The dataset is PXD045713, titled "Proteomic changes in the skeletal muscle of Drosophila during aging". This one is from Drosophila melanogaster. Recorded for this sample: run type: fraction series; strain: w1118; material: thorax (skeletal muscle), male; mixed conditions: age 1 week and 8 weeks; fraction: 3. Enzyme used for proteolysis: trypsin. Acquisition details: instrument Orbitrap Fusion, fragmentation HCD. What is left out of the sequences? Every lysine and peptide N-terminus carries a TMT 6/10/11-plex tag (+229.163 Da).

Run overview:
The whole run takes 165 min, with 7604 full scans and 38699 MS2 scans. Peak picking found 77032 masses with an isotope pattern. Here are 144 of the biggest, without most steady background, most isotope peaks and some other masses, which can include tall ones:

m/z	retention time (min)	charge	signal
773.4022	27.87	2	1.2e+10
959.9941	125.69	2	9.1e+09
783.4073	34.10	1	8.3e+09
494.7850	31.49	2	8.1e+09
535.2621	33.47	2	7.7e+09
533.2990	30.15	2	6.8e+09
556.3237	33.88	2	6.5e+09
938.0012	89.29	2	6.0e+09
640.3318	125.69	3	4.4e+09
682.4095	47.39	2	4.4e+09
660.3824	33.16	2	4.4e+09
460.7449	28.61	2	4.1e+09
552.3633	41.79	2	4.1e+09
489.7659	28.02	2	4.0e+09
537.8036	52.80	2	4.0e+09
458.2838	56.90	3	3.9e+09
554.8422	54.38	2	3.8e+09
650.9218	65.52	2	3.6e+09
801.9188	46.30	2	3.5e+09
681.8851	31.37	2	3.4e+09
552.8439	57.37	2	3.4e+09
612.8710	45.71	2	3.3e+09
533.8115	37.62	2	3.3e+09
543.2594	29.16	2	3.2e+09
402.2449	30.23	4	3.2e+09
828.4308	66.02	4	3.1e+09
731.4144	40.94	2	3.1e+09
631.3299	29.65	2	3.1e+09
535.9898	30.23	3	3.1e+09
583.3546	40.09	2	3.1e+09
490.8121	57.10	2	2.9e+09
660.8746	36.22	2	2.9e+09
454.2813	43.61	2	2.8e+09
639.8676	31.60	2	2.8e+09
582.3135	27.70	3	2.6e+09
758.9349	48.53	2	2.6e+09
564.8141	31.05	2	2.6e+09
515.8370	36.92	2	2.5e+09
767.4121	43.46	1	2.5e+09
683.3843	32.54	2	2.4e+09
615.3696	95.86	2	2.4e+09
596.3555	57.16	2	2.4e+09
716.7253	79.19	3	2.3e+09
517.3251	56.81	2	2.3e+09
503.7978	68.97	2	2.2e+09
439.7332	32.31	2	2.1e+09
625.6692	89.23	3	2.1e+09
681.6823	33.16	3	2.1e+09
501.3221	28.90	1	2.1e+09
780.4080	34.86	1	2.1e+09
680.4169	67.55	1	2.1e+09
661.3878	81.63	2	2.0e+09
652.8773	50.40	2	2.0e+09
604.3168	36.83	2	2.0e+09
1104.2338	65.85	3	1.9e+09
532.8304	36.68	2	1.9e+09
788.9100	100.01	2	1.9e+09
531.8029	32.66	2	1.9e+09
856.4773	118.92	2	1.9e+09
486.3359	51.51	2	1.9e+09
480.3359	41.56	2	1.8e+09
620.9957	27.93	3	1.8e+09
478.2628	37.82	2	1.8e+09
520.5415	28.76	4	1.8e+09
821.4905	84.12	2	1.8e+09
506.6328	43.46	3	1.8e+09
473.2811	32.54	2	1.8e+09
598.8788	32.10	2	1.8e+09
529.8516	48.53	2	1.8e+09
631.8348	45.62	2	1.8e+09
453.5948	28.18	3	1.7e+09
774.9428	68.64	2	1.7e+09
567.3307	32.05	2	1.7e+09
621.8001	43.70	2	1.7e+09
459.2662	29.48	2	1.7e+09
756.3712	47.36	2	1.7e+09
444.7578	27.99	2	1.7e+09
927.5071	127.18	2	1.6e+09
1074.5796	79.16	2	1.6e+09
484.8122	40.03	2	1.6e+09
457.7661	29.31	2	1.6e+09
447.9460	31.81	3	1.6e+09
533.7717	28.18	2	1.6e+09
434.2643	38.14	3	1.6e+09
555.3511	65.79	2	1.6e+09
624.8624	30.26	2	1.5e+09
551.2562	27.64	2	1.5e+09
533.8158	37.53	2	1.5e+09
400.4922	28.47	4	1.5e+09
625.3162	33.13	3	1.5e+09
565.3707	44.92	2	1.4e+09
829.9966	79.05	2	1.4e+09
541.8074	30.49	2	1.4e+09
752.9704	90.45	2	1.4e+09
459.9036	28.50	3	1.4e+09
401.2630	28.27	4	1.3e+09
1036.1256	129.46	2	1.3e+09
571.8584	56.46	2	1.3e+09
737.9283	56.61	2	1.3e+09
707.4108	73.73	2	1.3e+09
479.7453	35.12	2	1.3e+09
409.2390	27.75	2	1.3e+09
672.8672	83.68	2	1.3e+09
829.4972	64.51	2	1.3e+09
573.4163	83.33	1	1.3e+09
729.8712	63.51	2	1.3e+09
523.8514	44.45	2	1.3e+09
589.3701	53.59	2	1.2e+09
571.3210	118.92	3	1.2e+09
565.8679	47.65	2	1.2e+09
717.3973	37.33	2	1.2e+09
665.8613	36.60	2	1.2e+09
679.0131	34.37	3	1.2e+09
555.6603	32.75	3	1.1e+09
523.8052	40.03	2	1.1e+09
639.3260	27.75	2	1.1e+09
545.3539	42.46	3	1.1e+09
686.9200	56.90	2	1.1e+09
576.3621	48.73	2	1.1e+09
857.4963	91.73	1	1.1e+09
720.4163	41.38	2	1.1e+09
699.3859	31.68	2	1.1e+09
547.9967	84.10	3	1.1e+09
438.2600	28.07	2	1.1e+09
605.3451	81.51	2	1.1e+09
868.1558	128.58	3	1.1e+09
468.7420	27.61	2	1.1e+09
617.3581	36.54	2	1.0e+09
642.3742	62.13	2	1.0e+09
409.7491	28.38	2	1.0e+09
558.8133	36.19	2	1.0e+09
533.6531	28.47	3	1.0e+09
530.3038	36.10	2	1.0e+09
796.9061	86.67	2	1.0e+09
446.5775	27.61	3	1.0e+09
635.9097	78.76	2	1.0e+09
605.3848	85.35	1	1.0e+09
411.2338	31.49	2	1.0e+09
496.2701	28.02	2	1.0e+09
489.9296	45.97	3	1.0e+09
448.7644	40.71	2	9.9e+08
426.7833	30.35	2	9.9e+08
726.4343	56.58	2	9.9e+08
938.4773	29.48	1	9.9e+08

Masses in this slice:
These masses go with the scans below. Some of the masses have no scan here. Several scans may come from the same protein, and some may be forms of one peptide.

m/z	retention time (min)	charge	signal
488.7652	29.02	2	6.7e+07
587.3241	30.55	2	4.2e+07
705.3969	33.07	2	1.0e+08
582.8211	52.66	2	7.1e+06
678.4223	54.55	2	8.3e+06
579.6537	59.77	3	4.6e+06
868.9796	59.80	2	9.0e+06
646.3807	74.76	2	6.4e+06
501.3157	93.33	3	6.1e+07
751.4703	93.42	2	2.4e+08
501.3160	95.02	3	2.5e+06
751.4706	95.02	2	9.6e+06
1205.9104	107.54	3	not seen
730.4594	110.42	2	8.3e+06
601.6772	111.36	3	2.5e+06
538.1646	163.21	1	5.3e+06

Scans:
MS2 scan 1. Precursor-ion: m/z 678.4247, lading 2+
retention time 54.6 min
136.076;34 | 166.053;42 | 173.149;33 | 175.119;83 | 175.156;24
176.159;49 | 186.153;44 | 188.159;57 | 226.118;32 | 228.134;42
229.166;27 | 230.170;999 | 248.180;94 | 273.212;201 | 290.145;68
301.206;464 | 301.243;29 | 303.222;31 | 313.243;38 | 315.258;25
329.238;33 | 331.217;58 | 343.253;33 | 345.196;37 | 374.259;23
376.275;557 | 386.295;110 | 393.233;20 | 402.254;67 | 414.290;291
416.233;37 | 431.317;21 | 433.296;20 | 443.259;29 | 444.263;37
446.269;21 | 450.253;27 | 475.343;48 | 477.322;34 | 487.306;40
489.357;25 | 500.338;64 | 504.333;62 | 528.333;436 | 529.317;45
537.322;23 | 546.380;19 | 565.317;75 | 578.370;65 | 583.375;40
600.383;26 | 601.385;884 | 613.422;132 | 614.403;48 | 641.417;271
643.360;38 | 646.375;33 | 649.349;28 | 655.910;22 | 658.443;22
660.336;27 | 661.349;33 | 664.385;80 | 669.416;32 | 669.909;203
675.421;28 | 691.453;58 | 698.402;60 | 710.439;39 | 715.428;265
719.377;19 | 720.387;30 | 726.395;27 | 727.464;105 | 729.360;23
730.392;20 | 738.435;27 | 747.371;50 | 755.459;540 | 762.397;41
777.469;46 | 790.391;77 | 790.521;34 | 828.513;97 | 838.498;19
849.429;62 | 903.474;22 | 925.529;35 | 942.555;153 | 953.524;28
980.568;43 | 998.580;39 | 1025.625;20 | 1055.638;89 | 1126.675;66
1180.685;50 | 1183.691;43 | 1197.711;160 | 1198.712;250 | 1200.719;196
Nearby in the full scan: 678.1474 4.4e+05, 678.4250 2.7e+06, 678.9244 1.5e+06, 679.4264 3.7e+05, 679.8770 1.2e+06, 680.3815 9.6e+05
Explained peaks: 226.12 = int. PQ | 228.13 = int. IN | 230.17 = tag ion | 273.21 = a1 | 301.21 = b1 | 376.28 = y1 | 386.30 = a2 | 414.29 = b2 | 487.31 = y2-NH3 | 500.34 = a3 | 504.33 = y2 | 528.33 = b3 | 583.38 = y3-H2O | 601.39 = y3 | 613.42 = a4 | 641.42 = b4 | 669.42 = prec-H2O^2 | 669.91 = prec-NH3^2 | 698.40 = y4-NH3 | 715.43 = y4 | 727.46 = a5 | 738.44 = b5-NH3 | 755.46 = b5 | 828.51 = y5 | 925.53 = y6-NH3 | 942.56 = y6 | 980.57 = b7 | 1055.64 = y7
Peptide: AINLNPQK
Estimated probability: 0.99
Lower-ranked matches: none
From: RE19263p (Dmel\CG11396, Q9VPB6)
Probably mixed in: TAYVITTK, 2+, precursor 677.92. Ions: 402.25 = b2 | 477.32 = y2 | 565.32 = b3 | 578.37 = y3 | 664.39 = b4 | 691.45 = y4 | 777.47 = b5 | 790.52 = y5

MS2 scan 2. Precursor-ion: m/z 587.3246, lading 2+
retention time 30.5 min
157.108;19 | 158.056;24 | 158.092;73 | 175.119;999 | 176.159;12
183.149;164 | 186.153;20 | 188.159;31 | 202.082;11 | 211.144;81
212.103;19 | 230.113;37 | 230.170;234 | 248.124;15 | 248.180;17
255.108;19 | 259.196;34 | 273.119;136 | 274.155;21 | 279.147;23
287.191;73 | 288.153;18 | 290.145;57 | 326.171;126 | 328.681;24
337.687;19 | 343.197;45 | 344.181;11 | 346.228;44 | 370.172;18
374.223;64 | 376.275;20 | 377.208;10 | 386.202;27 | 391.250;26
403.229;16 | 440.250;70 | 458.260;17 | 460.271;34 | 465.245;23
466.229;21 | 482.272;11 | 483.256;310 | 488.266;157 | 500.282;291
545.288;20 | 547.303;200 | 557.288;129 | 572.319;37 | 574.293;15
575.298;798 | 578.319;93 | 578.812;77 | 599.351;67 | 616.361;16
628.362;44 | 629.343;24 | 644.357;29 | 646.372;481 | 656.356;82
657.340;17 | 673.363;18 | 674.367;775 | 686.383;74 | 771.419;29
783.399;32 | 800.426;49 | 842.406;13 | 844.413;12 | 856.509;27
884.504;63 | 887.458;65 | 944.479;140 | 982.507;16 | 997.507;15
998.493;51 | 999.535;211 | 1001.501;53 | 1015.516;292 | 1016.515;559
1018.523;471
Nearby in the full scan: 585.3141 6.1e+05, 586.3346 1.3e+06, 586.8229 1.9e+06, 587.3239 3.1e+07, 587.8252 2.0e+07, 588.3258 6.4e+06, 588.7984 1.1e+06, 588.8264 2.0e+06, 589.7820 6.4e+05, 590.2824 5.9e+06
Explained peaks: 157.11 = y1-H2O | 158.09 = y1-NH3 | 175.12 = y1 | 183.15 = int. PI-CO | 202.08 = int. SN | 211.14 = int. PI | 230.17 = tag ion | 259.20 = a1 | 273.12 = y2-NH3 | 287.19 = b1 | 290.15 = y2 | 326.17 = int. PID | 346.23 = a2 | 374.22 = b2 | 386.20 = y3-NH3 | 403.23 = y3 | 460.27 = a3 | 482.27 = y4-H2O | 483.26 = y4-NH3 | 488.27 = b3 | 500.28 = y4 | 547.30 = a4 | 557.29 = b4-H2O | 575.30 = b4 | 578.32 = prec-H2O^2 | 578.81 = prec-NH3^2 | 599.35 = y5 | 646.37 = a5 | 656.36 = b5-H2O | 657.34 = b5-NH3 | 674.37 = b5 | 686.38 = y6 | 771.42 = b6 | 783.40 = y7-NH3 | 800.43 = y7 | 856.51 = a7 | 884.50 = b7 | 887.46 = y8 | 982.51 = b8-NH3 | 999.54 = b8
Peptide: GSNSVPIDR
Estimated probability: 0.99
Lower-ranked matches: none
From: Transforming acidic coiled-coil protein, isoform K (tacc, A0A0B4JD97)

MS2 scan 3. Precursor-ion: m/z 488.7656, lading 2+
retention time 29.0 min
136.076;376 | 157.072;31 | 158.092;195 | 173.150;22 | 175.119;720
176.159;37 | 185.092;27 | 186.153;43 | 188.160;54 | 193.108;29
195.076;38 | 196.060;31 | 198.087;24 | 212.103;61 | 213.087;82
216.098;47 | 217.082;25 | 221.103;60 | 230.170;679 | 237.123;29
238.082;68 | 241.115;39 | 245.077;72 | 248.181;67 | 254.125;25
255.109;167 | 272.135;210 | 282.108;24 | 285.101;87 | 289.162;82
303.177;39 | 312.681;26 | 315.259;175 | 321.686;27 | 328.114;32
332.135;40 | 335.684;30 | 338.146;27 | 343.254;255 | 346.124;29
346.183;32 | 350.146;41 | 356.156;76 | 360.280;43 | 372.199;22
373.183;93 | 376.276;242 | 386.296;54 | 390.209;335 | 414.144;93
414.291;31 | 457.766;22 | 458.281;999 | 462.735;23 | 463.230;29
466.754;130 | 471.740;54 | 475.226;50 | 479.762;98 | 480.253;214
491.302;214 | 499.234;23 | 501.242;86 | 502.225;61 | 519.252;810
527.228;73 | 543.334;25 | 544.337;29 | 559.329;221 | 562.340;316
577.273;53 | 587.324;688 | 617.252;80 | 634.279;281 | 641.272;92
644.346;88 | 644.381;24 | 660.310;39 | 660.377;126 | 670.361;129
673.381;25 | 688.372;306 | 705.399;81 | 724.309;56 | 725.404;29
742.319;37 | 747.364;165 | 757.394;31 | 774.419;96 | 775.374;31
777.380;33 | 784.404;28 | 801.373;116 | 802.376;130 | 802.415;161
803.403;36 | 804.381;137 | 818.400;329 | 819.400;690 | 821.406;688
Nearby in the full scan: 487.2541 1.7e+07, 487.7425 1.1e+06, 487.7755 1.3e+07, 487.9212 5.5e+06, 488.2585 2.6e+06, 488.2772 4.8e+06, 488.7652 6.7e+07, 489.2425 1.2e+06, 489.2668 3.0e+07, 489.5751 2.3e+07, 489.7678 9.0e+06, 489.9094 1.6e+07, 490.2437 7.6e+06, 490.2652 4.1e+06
Explained peaks: 158.09 = y1-NH3 | 175.12 = y1 | 198.09 = int. SGA-H2O | 216.10 = int. SGA | 217.08 = int. ES | 230.17 = tag ion | 245.08 = int. DE | 303.18 = y3 | 315.26 = a1 | 343.25 = b1 | 372.20 = y4-H2O | 373.18 = y4-NH3 | 390.21 = y4 | 458.28 = b2 | 479.76 = prec-H2O^2 | 480.25 = prec-NH3^2 | 501.24 = y5-H2O | 502.23 = y5-NH3 | 519.25 = y5 | 559.33 = a3 | 587.32 = b3 | 617.25 = y6-NH3 | 634.28 = y6 | 774.42 = a6 | 784.40 = b6-H2O | 802.42 = b6
Peptide: IDESGAR
Estimated probability: 0.90
Lower-ranked matches: none
From: RNA-directed DNA polymerase (pol, Q967T5)

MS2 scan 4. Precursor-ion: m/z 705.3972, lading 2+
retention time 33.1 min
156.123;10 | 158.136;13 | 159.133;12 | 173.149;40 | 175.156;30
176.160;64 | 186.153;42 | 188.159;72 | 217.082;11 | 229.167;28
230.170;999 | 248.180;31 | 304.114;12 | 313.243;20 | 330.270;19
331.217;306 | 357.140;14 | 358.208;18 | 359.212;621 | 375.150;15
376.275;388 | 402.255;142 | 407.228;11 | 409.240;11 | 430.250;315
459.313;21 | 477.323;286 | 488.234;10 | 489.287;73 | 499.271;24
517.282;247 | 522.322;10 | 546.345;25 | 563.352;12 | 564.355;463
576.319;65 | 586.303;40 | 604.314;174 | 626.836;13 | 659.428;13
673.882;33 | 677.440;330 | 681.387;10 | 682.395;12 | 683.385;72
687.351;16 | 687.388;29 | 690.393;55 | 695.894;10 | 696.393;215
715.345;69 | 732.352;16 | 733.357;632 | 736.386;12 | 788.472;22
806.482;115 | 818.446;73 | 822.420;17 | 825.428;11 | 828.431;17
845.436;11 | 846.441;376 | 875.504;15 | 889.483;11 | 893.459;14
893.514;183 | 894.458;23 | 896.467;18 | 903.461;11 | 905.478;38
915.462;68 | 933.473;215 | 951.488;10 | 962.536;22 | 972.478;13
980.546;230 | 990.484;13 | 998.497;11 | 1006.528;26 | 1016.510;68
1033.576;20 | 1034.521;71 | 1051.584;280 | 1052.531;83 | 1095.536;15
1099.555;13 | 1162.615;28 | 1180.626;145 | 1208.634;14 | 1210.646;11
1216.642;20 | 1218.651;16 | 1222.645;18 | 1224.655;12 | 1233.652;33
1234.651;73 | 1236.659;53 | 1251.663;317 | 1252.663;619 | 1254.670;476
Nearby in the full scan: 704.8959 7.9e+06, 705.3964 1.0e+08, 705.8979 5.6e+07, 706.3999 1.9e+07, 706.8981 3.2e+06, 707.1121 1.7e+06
Explained peaks: 217.08 = int. SE | 230.17 = tag ion | 304.11 = int. SSE | 331.22 = a1 | 359.21 = b1 | 375.15 = int. ASSE | 376.28 = y1 | 402.26 = a2 | 430.25 = b2 | 459.31 = y2-H2O | 477.32 = y2 | 489.29 = a3 | 499.27 = b3-H2O | 517.28 = b3 | 546.35 = y3-H2O | 564.36 = y3 | 576.32 = a4 | 586.30 = b4-H2O | 604.31 = b4 | 659.43 = y4-H2O | 677.44 = y4 | 696.39 = prec-H2O^2 | 715.35 = b5-H2O | 733.36 = b5 | 788.47 = y5-H2O | 806.48 = y5 | 818.45 = a6 | 828.43 = b6-H2O | 846.44 = b6 | 875.50 = y6-H2O | 893.51 = y6 | 905.48 = a7 | 915.46 = b7-H2O | 933.47 = b7 | 962.54 = y7-H2O | 980.55 = y7 | 1006.53 = a8 | 1016.51 = b8-H2O | 1033.58 = y8-H2O | 1034.52 = b8 | 1051.58 = y8
Peptide: EASSELSTK
Estimated probability: 0.99
Lower-ranked matches: none
From: Transforming acidic coiled-coil protein, isoform K (tacc, A0A0B4JD97)

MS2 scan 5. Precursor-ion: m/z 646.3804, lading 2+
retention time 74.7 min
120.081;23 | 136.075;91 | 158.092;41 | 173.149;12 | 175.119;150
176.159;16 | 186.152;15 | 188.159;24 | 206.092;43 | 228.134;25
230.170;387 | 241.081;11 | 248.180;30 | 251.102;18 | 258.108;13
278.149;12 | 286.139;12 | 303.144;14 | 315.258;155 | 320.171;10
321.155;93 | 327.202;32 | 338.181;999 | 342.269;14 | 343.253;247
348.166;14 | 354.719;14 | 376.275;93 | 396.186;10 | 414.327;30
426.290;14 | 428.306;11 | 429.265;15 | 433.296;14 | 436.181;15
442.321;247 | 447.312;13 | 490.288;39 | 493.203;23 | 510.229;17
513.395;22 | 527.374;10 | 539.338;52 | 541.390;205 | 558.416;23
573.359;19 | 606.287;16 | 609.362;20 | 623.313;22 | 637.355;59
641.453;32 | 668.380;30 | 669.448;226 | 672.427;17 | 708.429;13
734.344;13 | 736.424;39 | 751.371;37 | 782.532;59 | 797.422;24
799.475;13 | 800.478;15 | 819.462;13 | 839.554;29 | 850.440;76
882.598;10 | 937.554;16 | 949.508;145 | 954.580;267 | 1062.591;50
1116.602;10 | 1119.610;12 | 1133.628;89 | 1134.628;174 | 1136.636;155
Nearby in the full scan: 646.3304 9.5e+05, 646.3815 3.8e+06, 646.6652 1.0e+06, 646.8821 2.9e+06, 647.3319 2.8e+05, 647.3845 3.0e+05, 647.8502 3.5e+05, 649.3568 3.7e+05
Explained peaks: 136.08 = imm(Y) | 158.09 = y1-NH3 | 175.12 = y1 | 228.13 = int. VQ | 230.17 = tag ion | 286.14 = int. IGD | 315.26 = a1 | 320.17 = y2-H2O | 321.16 = y2-NH3 | 327.20 = int. VVQ | 338.18 = y2 | 343.25 = b1 | 414.33 = a2 | 436.18 = y3-NH3 | 442.32 = b2 | 493.20 = y4-NH3 | 510.23 = y4 | 513.40 = a3 | 541.39 = b3 | 606.29 = y5-NH3 | 623.31 = y5 | 641.45 = a4 | 669.45 = b4 | 734.34 = y6-NH3 | 751.37 = y6 | 782.53 = b5 | 839.55 = b6 | 850.44 = y7 | 937.55 = b7-NH3 | 949.51 = y8 | 954.58 = b7
Peptide: IVVQIGDYR
Estimated probability: 0.99
Lower-ranked matches: none
From: Plexin A, isoform A (PlexA, Q9V491)

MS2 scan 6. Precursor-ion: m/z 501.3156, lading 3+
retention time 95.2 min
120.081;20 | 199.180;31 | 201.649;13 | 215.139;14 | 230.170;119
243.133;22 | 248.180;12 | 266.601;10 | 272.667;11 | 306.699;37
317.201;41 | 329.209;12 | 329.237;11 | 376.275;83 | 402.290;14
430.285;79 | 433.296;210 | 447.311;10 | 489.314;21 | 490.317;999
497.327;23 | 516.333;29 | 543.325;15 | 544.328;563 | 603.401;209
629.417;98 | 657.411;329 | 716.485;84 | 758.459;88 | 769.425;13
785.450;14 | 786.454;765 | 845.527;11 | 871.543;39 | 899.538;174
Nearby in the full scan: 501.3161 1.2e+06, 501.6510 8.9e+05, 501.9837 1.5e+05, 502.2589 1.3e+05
Explained peaks: 215.14 = int. IE-CO | 230.17 = tag ion | 243.13 = int. IE | 317.20 = b1 | 376.28 = y1 | 402.29 = a2 | 430.29 = b2 | 433.30 = y2 | 490.32 = y3 | 516.33 = a3 | 544.33 = b3 | 603.40 = y4 | 629.42 = a4 | 657.41 = b4 | 716.49 = y5 | 758.46 = a5 | 769.43 = b5-NH3 | 786.45 = b5 | 845.53 = y6 | 871.54 = a6 | 899.54 = b6
Peptide: SLNIELIGGK
Estimated probability: 0.99
Lower-ranked matches: none
From: GH20802p (Dmel\CG2233, Q9W3L4)

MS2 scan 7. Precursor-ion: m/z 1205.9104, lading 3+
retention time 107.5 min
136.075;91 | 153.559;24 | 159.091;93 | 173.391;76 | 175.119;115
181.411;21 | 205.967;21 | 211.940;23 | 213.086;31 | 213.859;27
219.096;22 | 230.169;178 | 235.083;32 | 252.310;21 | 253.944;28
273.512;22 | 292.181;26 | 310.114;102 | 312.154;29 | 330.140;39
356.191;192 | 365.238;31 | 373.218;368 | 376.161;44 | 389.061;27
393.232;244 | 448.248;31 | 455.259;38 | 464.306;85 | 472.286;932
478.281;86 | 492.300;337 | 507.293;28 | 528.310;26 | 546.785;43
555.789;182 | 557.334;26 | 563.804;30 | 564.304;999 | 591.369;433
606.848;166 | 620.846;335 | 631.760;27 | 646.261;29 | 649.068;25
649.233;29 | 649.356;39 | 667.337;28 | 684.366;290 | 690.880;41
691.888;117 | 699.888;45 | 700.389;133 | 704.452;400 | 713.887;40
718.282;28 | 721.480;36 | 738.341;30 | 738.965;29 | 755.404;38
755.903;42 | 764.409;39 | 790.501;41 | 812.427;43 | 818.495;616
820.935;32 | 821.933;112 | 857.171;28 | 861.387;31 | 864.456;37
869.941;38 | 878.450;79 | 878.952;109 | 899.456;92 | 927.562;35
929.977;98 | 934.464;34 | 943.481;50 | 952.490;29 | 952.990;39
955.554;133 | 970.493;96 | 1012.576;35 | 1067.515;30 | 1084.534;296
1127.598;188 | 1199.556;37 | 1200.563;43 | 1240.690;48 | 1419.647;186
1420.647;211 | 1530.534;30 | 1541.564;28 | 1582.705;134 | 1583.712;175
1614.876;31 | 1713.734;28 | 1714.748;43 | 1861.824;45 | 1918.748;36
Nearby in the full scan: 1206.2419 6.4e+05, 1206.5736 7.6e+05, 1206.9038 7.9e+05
Explained peaks: 136.08 = imm(Y) | 159.09 = imm(W) | 175.12 = y1 | 213.09 = int. PD | 230.17 = tag ion | 310.11 = int. HGD | 312.15 = int. PDV | 330.14 = int. TNN | 356.19 = y3-NH3 | 365.24 = a1 | 373.22 = y3 | 376.16 = int. NNF | 393.23 = b1 | 455.26 = y4-NH3 | 464.31 = a2 | 472.29 = y4 | 478.28 = b6^2 | 492.30 = b2 | 555.79 = b8-NH3^2 | 564.30 = b8^2 | 591.37 = b3 | 620.85 = b9^2 | 667.34 = y6-NH3 | 684.37 = y6 | 704.45 = b4 | 713.89 = b10^2 | 755.40 = b11-H2O^2 | 755.90 = b11-NH3^2 | 764.41 = b11^2 | 790.50 = a5 | 812.43 = y7 | 818.50 = b5 | 869.94 = b13-NH3^2 | 878.45 = b13^2 | 878.95 = b13^2 M+1 | 899.46 = y8 | 927.56 = a6 | 943.48 = b14-NH3^2 | 952.49 = y9-H2O | 955.55 = b6 | 970.49 = y9 | 1012.58 = b7 | 1067.52 = y10-NH3 | 1084.53 = y10 | 1127.60 = b8 | 1199.56 = y11 | 1200.56 = b18-NH3^2 | 1240.69 = b9 | 1419.65 = y13 | 1420.65 = y13 M+1 | 1582.71 = y14 | 1583.71 = y14 M+1
Peptide: YVVLNHGDLWTNNFMYGYDNASQPDVPTR
Estimated probability: 0.99
Lower-ranked matches: none
From: RH54067p (CG9498, Q8SXE7)

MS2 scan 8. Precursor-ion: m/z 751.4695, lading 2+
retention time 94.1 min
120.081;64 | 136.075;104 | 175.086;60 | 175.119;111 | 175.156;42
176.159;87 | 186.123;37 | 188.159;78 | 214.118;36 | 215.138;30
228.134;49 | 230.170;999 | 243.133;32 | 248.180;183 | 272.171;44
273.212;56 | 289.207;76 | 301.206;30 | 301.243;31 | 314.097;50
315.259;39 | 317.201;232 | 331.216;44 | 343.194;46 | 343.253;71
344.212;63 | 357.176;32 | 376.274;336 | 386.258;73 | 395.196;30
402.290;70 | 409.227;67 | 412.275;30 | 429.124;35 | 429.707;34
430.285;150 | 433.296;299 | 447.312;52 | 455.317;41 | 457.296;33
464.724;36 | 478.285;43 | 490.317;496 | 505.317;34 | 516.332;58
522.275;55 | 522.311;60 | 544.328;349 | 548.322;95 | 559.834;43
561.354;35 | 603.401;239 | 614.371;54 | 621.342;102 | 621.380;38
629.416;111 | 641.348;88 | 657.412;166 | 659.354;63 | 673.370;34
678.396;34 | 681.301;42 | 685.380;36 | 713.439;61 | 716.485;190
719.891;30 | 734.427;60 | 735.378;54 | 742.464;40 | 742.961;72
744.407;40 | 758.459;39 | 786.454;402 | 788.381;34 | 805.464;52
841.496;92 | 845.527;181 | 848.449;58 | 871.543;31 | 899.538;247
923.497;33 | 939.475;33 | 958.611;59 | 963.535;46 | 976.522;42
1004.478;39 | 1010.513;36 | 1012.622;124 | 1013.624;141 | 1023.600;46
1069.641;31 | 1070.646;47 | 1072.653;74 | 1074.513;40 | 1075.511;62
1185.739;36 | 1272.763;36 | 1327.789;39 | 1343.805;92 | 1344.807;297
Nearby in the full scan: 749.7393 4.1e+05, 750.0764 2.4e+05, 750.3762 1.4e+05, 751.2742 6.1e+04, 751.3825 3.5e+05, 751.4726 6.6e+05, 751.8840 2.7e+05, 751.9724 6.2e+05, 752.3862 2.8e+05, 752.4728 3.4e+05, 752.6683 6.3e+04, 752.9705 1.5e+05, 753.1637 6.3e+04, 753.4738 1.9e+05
Same neutral mass as scan 6, at another charge. Shared peaks include scan 6's b5, b6, y1, y2, y3, y4, y5 and y6.
Explained peaks: 215.14 = int. IE-CO | 228.13 = int. LN | 230.17 = tag ion | 243.13 = int. IE | 289.21 = a1 | 317.20 = b1 | 357.18 = int. NIE | 376.27 = y1 | 402.29 = a2 | 412.28 = b2-H2O | 430.29 = b2 | 433.30 = y2 | 490.32 = y3 | 516.33 = a3 | 544.33 = b3 | 603.40 = y4 | 629.42 = a4 | 657.41 = b4 | 716.49 = y5 | 742.46 = prec-H2O^2 | 742.96 = prec-NH3^2 | 758.46 = a5 | 786.45 = b5 | 845.53 = y6 | 871.54 = a6 | 899.54 = b6 | 958.61 = y7 | 1012.62 = b7 | 1013.62 = b7 M+1 | 1069.64 = b8 | 1072.65 = y8 | 1185.74 = y9
Peptide: SLNIELIGGK
Estimated probability: 0.99
Lower-ranked matches: none
From: GH20802p (Dmel\CG2233, Q9W3L4)

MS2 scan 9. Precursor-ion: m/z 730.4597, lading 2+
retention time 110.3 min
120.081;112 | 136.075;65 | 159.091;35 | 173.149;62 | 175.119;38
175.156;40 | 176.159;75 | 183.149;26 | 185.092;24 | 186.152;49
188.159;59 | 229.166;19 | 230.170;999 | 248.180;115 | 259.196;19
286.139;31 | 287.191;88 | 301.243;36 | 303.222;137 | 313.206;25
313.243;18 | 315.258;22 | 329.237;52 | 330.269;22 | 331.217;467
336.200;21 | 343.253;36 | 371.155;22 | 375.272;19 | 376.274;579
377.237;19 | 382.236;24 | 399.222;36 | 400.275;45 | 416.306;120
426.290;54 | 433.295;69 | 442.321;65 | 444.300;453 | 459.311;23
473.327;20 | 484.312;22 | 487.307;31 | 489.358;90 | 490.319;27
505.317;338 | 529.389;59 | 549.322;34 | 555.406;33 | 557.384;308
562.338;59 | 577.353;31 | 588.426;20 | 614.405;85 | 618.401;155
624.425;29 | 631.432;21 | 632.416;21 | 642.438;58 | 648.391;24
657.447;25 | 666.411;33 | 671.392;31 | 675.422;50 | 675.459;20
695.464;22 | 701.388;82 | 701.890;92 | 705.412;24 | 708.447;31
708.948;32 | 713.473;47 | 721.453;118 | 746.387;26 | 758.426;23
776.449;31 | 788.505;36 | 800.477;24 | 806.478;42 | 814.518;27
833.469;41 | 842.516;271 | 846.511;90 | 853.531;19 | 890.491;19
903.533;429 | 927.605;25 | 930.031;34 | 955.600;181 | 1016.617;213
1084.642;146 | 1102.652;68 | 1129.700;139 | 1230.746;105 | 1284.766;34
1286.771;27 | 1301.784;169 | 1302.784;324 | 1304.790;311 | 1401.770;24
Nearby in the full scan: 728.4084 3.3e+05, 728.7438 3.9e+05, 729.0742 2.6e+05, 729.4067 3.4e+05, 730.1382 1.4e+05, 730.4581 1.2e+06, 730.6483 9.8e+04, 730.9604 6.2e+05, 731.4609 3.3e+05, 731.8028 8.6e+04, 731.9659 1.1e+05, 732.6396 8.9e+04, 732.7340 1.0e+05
Explained peaks: 230.17 = tag ion | 286.14 = int. LGD | 303.22 = a1 | 331.22 = b1 | 376.27 = y1 | 399.22 = int. LLGD | 416.31 = a2 | 426.29 = b2-H2O | 444.30 = b2 | 487.31 = y2-H2O | 505.32 = y2 | 529.39 = a3 | 557.38 = b3 | 614.41 = b4 | 618.40 = y3 | 713.47 = y4-H2O | 721.45 = prec-H2O^2 | 814.52 = a6 | 842.52 = b6 | 846.51 = y5 | 903.53 = y6 | 927.61 = a7 | 955.60 = b7 | 1016.62 = y7 | 1084.64 = b8 | 1129.70 = y8
Peptide: TLLGDLIEK
Estimated probability: 0.99
Lower-ranked matches: none
From: Plexin A, isoform A (PlexA, Q9V491)

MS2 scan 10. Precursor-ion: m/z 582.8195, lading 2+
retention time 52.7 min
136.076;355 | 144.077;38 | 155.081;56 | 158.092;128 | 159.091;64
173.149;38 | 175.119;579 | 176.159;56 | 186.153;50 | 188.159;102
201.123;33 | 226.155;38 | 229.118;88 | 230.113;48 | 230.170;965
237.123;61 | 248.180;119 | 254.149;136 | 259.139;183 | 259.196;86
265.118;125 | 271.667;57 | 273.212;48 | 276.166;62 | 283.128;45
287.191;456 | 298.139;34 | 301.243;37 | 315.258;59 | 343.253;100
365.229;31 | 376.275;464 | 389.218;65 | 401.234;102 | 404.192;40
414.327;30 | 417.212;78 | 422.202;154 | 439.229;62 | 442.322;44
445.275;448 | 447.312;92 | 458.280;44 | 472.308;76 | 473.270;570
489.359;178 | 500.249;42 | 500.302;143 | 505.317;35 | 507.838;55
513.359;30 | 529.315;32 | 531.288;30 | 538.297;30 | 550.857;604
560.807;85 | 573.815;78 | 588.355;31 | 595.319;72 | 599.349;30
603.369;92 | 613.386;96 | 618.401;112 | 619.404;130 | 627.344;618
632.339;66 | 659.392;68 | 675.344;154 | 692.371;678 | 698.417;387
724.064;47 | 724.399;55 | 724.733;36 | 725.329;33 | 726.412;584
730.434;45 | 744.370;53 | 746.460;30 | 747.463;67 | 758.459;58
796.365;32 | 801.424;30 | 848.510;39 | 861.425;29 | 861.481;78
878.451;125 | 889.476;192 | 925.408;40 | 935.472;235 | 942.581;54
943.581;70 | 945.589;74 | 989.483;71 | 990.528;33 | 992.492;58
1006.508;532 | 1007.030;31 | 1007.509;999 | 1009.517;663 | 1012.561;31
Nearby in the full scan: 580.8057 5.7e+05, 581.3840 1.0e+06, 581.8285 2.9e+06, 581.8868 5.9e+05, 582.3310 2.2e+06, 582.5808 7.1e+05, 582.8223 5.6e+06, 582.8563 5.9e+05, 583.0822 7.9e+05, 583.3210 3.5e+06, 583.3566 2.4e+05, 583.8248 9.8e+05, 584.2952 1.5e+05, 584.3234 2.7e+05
Explained peaks: 136.08 = imm(Y) | 158.09 = y1-NH3 | 159.09 = imm(W) | 175.12 = y1 | 230.17 = tag ion | 254.15 = int. PGV | 259.14 = y2-NH3 | 259.20 = a1 | 276.17 = y2 | 287.19 = b1 | 417.21 = int. PGVY | 422.20 = y3-NH3 | 439.23 = y3 | 445.28 = a2 | 473.27 = b2 | 538.30 = y4 | 573.82 = prec-H2O^2 | 595.32 = y5 | 599.35 = a4 | 627.34 = b4 | 675.34 = y6-NH3 | 692.37 = y6 | 698.42 = a5 | 726.41 = b5 | 861.43 = y7-NH3 | 861.48 = a6 | 878.45 = y7 | 889.48 = b6 | 990.53 = b7
Peptide: GWPGVYTR
Estimated probability: 0.99
Lower-ranked matches: none
From: Spaetzle-processing enzyme (SPE, Q9VCJ8) (or a close relative)

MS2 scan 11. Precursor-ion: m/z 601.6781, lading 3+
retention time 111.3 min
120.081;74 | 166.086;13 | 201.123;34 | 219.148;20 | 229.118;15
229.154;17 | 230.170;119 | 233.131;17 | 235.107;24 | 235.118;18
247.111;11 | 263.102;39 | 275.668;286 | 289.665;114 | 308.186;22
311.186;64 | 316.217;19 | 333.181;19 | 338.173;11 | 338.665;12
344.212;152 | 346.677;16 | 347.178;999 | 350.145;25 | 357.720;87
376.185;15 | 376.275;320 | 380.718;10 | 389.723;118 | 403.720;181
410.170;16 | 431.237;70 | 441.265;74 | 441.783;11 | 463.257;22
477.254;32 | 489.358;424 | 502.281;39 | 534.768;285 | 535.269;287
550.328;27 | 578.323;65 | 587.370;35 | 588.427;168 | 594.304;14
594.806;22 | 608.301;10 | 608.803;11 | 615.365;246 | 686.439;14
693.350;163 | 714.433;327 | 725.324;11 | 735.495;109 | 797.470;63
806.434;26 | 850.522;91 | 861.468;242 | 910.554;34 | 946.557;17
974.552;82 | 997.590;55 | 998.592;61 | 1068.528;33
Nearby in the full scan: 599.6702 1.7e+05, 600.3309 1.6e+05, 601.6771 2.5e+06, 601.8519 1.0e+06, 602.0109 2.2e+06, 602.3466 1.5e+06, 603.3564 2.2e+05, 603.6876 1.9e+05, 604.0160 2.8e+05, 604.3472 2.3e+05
Explained peaks: 120.08 = imm(F) | 201.12 = int. DI-CO | 229.12 = int. DI | 230.17 = tag ion | 235.11 = int. FD-CO | 235.12 = int. PH | 263.10 = int. FD | 289.67 = b3^2 | 316.22 = a1 | 338.17 = b4-H2O^2 | 338.67 = b4-NH3^2 | 344.21 = b1 | 347.18 = b4^2 | 350.15 = int. PHD | 376.19 = int. DIF | 376.28 = y1 | 403.72 = b5^2 | 410.17 = int. FDF | 441.27 = b2 | 477.25 = b6^2 | 489.36 = y2 | 534.77 = b7^2 | 535.27 = b7^2 M+1 | 550.33 = a3 | 578.32 = b3 | 588.43 = y3 | 608.30 = b8^2 | 608.80 = b8^2 M+1 | 693.35 = b4 | 725.32 = int. PHDIFD | 735.50 = y4 | 806.43 = b5 | 850.52 = y5 | 997.59 = y6 | 998.59 = y6 M+1 | 1068.53 = b7
Peptide: NPHDIFDFVIK
Estimated probability: 0.99
Lower-ranked matches: none
From: Blue cheese (bchs, Q9VML2)

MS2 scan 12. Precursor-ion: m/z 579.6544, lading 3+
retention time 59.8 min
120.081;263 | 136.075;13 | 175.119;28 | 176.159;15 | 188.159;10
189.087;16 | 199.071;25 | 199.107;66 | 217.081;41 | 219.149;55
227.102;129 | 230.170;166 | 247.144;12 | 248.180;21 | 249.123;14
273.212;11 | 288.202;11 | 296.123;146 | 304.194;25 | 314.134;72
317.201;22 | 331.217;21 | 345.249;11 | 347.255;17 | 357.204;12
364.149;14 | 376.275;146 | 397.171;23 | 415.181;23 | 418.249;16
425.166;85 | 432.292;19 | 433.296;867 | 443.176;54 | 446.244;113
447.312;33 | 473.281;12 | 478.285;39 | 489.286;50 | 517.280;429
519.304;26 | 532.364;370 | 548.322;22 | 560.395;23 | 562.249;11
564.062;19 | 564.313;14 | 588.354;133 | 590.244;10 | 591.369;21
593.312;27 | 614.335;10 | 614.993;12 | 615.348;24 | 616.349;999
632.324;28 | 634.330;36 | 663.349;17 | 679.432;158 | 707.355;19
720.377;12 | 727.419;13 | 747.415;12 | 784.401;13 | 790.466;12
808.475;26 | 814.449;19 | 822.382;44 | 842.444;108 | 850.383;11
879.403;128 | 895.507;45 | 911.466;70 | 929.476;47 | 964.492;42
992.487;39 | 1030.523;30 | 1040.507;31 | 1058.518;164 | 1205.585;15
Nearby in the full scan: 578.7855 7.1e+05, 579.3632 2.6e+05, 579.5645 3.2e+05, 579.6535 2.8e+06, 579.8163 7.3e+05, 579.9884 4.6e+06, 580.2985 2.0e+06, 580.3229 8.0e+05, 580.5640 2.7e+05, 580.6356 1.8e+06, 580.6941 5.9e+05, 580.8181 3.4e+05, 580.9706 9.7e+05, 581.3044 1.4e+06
Explained peaks: 120.08 = imm(F) | 189.09 = int. ES-CO | 199.07 = int. ES-H2O | 199.11 = int. PE-CO | 217.08 = int. ES | 219.15 = int. FV-CO | 227.10 = int. PE | 230.17 = tag ion | 247.14 = int. FV | 296.12 = int. PES-H2O | 314.13 = int. PES | 317.20 = b1 | 364.15 = int. SEF | 376.28 = y1 | 418.25 = a2 | 433.30 = y2 | 443.18 = int. PESE | 446.24 = b2 | 489.29 = a3 | 517.28 = b3 | 532.36 = y3 | 588.35 = a4 | 590.24 = int. PESEF | 616.35 = b4 | 679.43 = y4 | 790.47 = y5-H2O | 808.48 = y5 | 814.45 = a6 | 842.44 = b6 | 895.51 = y6 | 911.47 = b7-H2O | 929.48 = b7 | 1030.52 = a8 | 1040.51 = b8-H2O | 1058.52 = b8 | 1205.59 = b9
Peptide: SEAVPESEFVGK
Estimated probability: 0.99
Lower-ranked matches: none
From: SD22308p (anon-EST:Posey262, Q9VZ66)

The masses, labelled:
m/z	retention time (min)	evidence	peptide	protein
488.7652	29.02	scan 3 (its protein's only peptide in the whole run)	IDESGAR	pol (rests on one peptide)
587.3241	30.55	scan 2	GSNSVPIDR	tacc
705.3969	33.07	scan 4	EASSELSTK	tacc
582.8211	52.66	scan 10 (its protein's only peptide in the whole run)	GWPGVYTR	SPE (or a close relative) (rests on one peptide)
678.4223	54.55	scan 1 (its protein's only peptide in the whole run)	AINLNPQK	RE19263p (Q9VPB6) (rests on one peptide)
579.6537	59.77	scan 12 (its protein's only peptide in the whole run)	SEAVPESEFVGK	anon-EST:Posey262 (rests on one peptide)
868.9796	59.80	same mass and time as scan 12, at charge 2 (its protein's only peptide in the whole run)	SEAVPESEFVGK	anon-EST:Posey262 (rests on one peptide)
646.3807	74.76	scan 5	IVVQIGDYR	PlexA
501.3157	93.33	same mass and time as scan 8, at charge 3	SLNIELIGGK	GH20802p (Q9W3L4)
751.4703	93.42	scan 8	SLNIELIGGK	GH20802p (Q9W3L4)
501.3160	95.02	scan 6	SLNIELIGGK	GH20802p (Q9W3L4)
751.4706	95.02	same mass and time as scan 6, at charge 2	SLNIELIGGK	GH20802p (Q9W3L4)
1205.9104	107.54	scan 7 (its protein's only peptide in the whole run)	YVVLNHGDLWTNNFMYGYDNASQPDVPTR	RH54067p (Q8SXE7) (rests on one peptide)
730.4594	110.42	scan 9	TLLGDLIEK	PlexA
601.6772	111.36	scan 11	NPHDIFDFVIK	bchs
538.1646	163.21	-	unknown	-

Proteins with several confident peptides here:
- Scans 2 and 4: 2 peptides of Transforming acidic coiled-coil protein, isoform K (tacc, A0A0B4JD97). These scans cover residues 415-423 and 985-993 of its 1322 residues.
- Scans 5 and 9: 2 peptides of Plexin A, isoform A (PlexA, Q9V491). These scans cover residues 958-966 and 1446-1454 of its 1945 residues.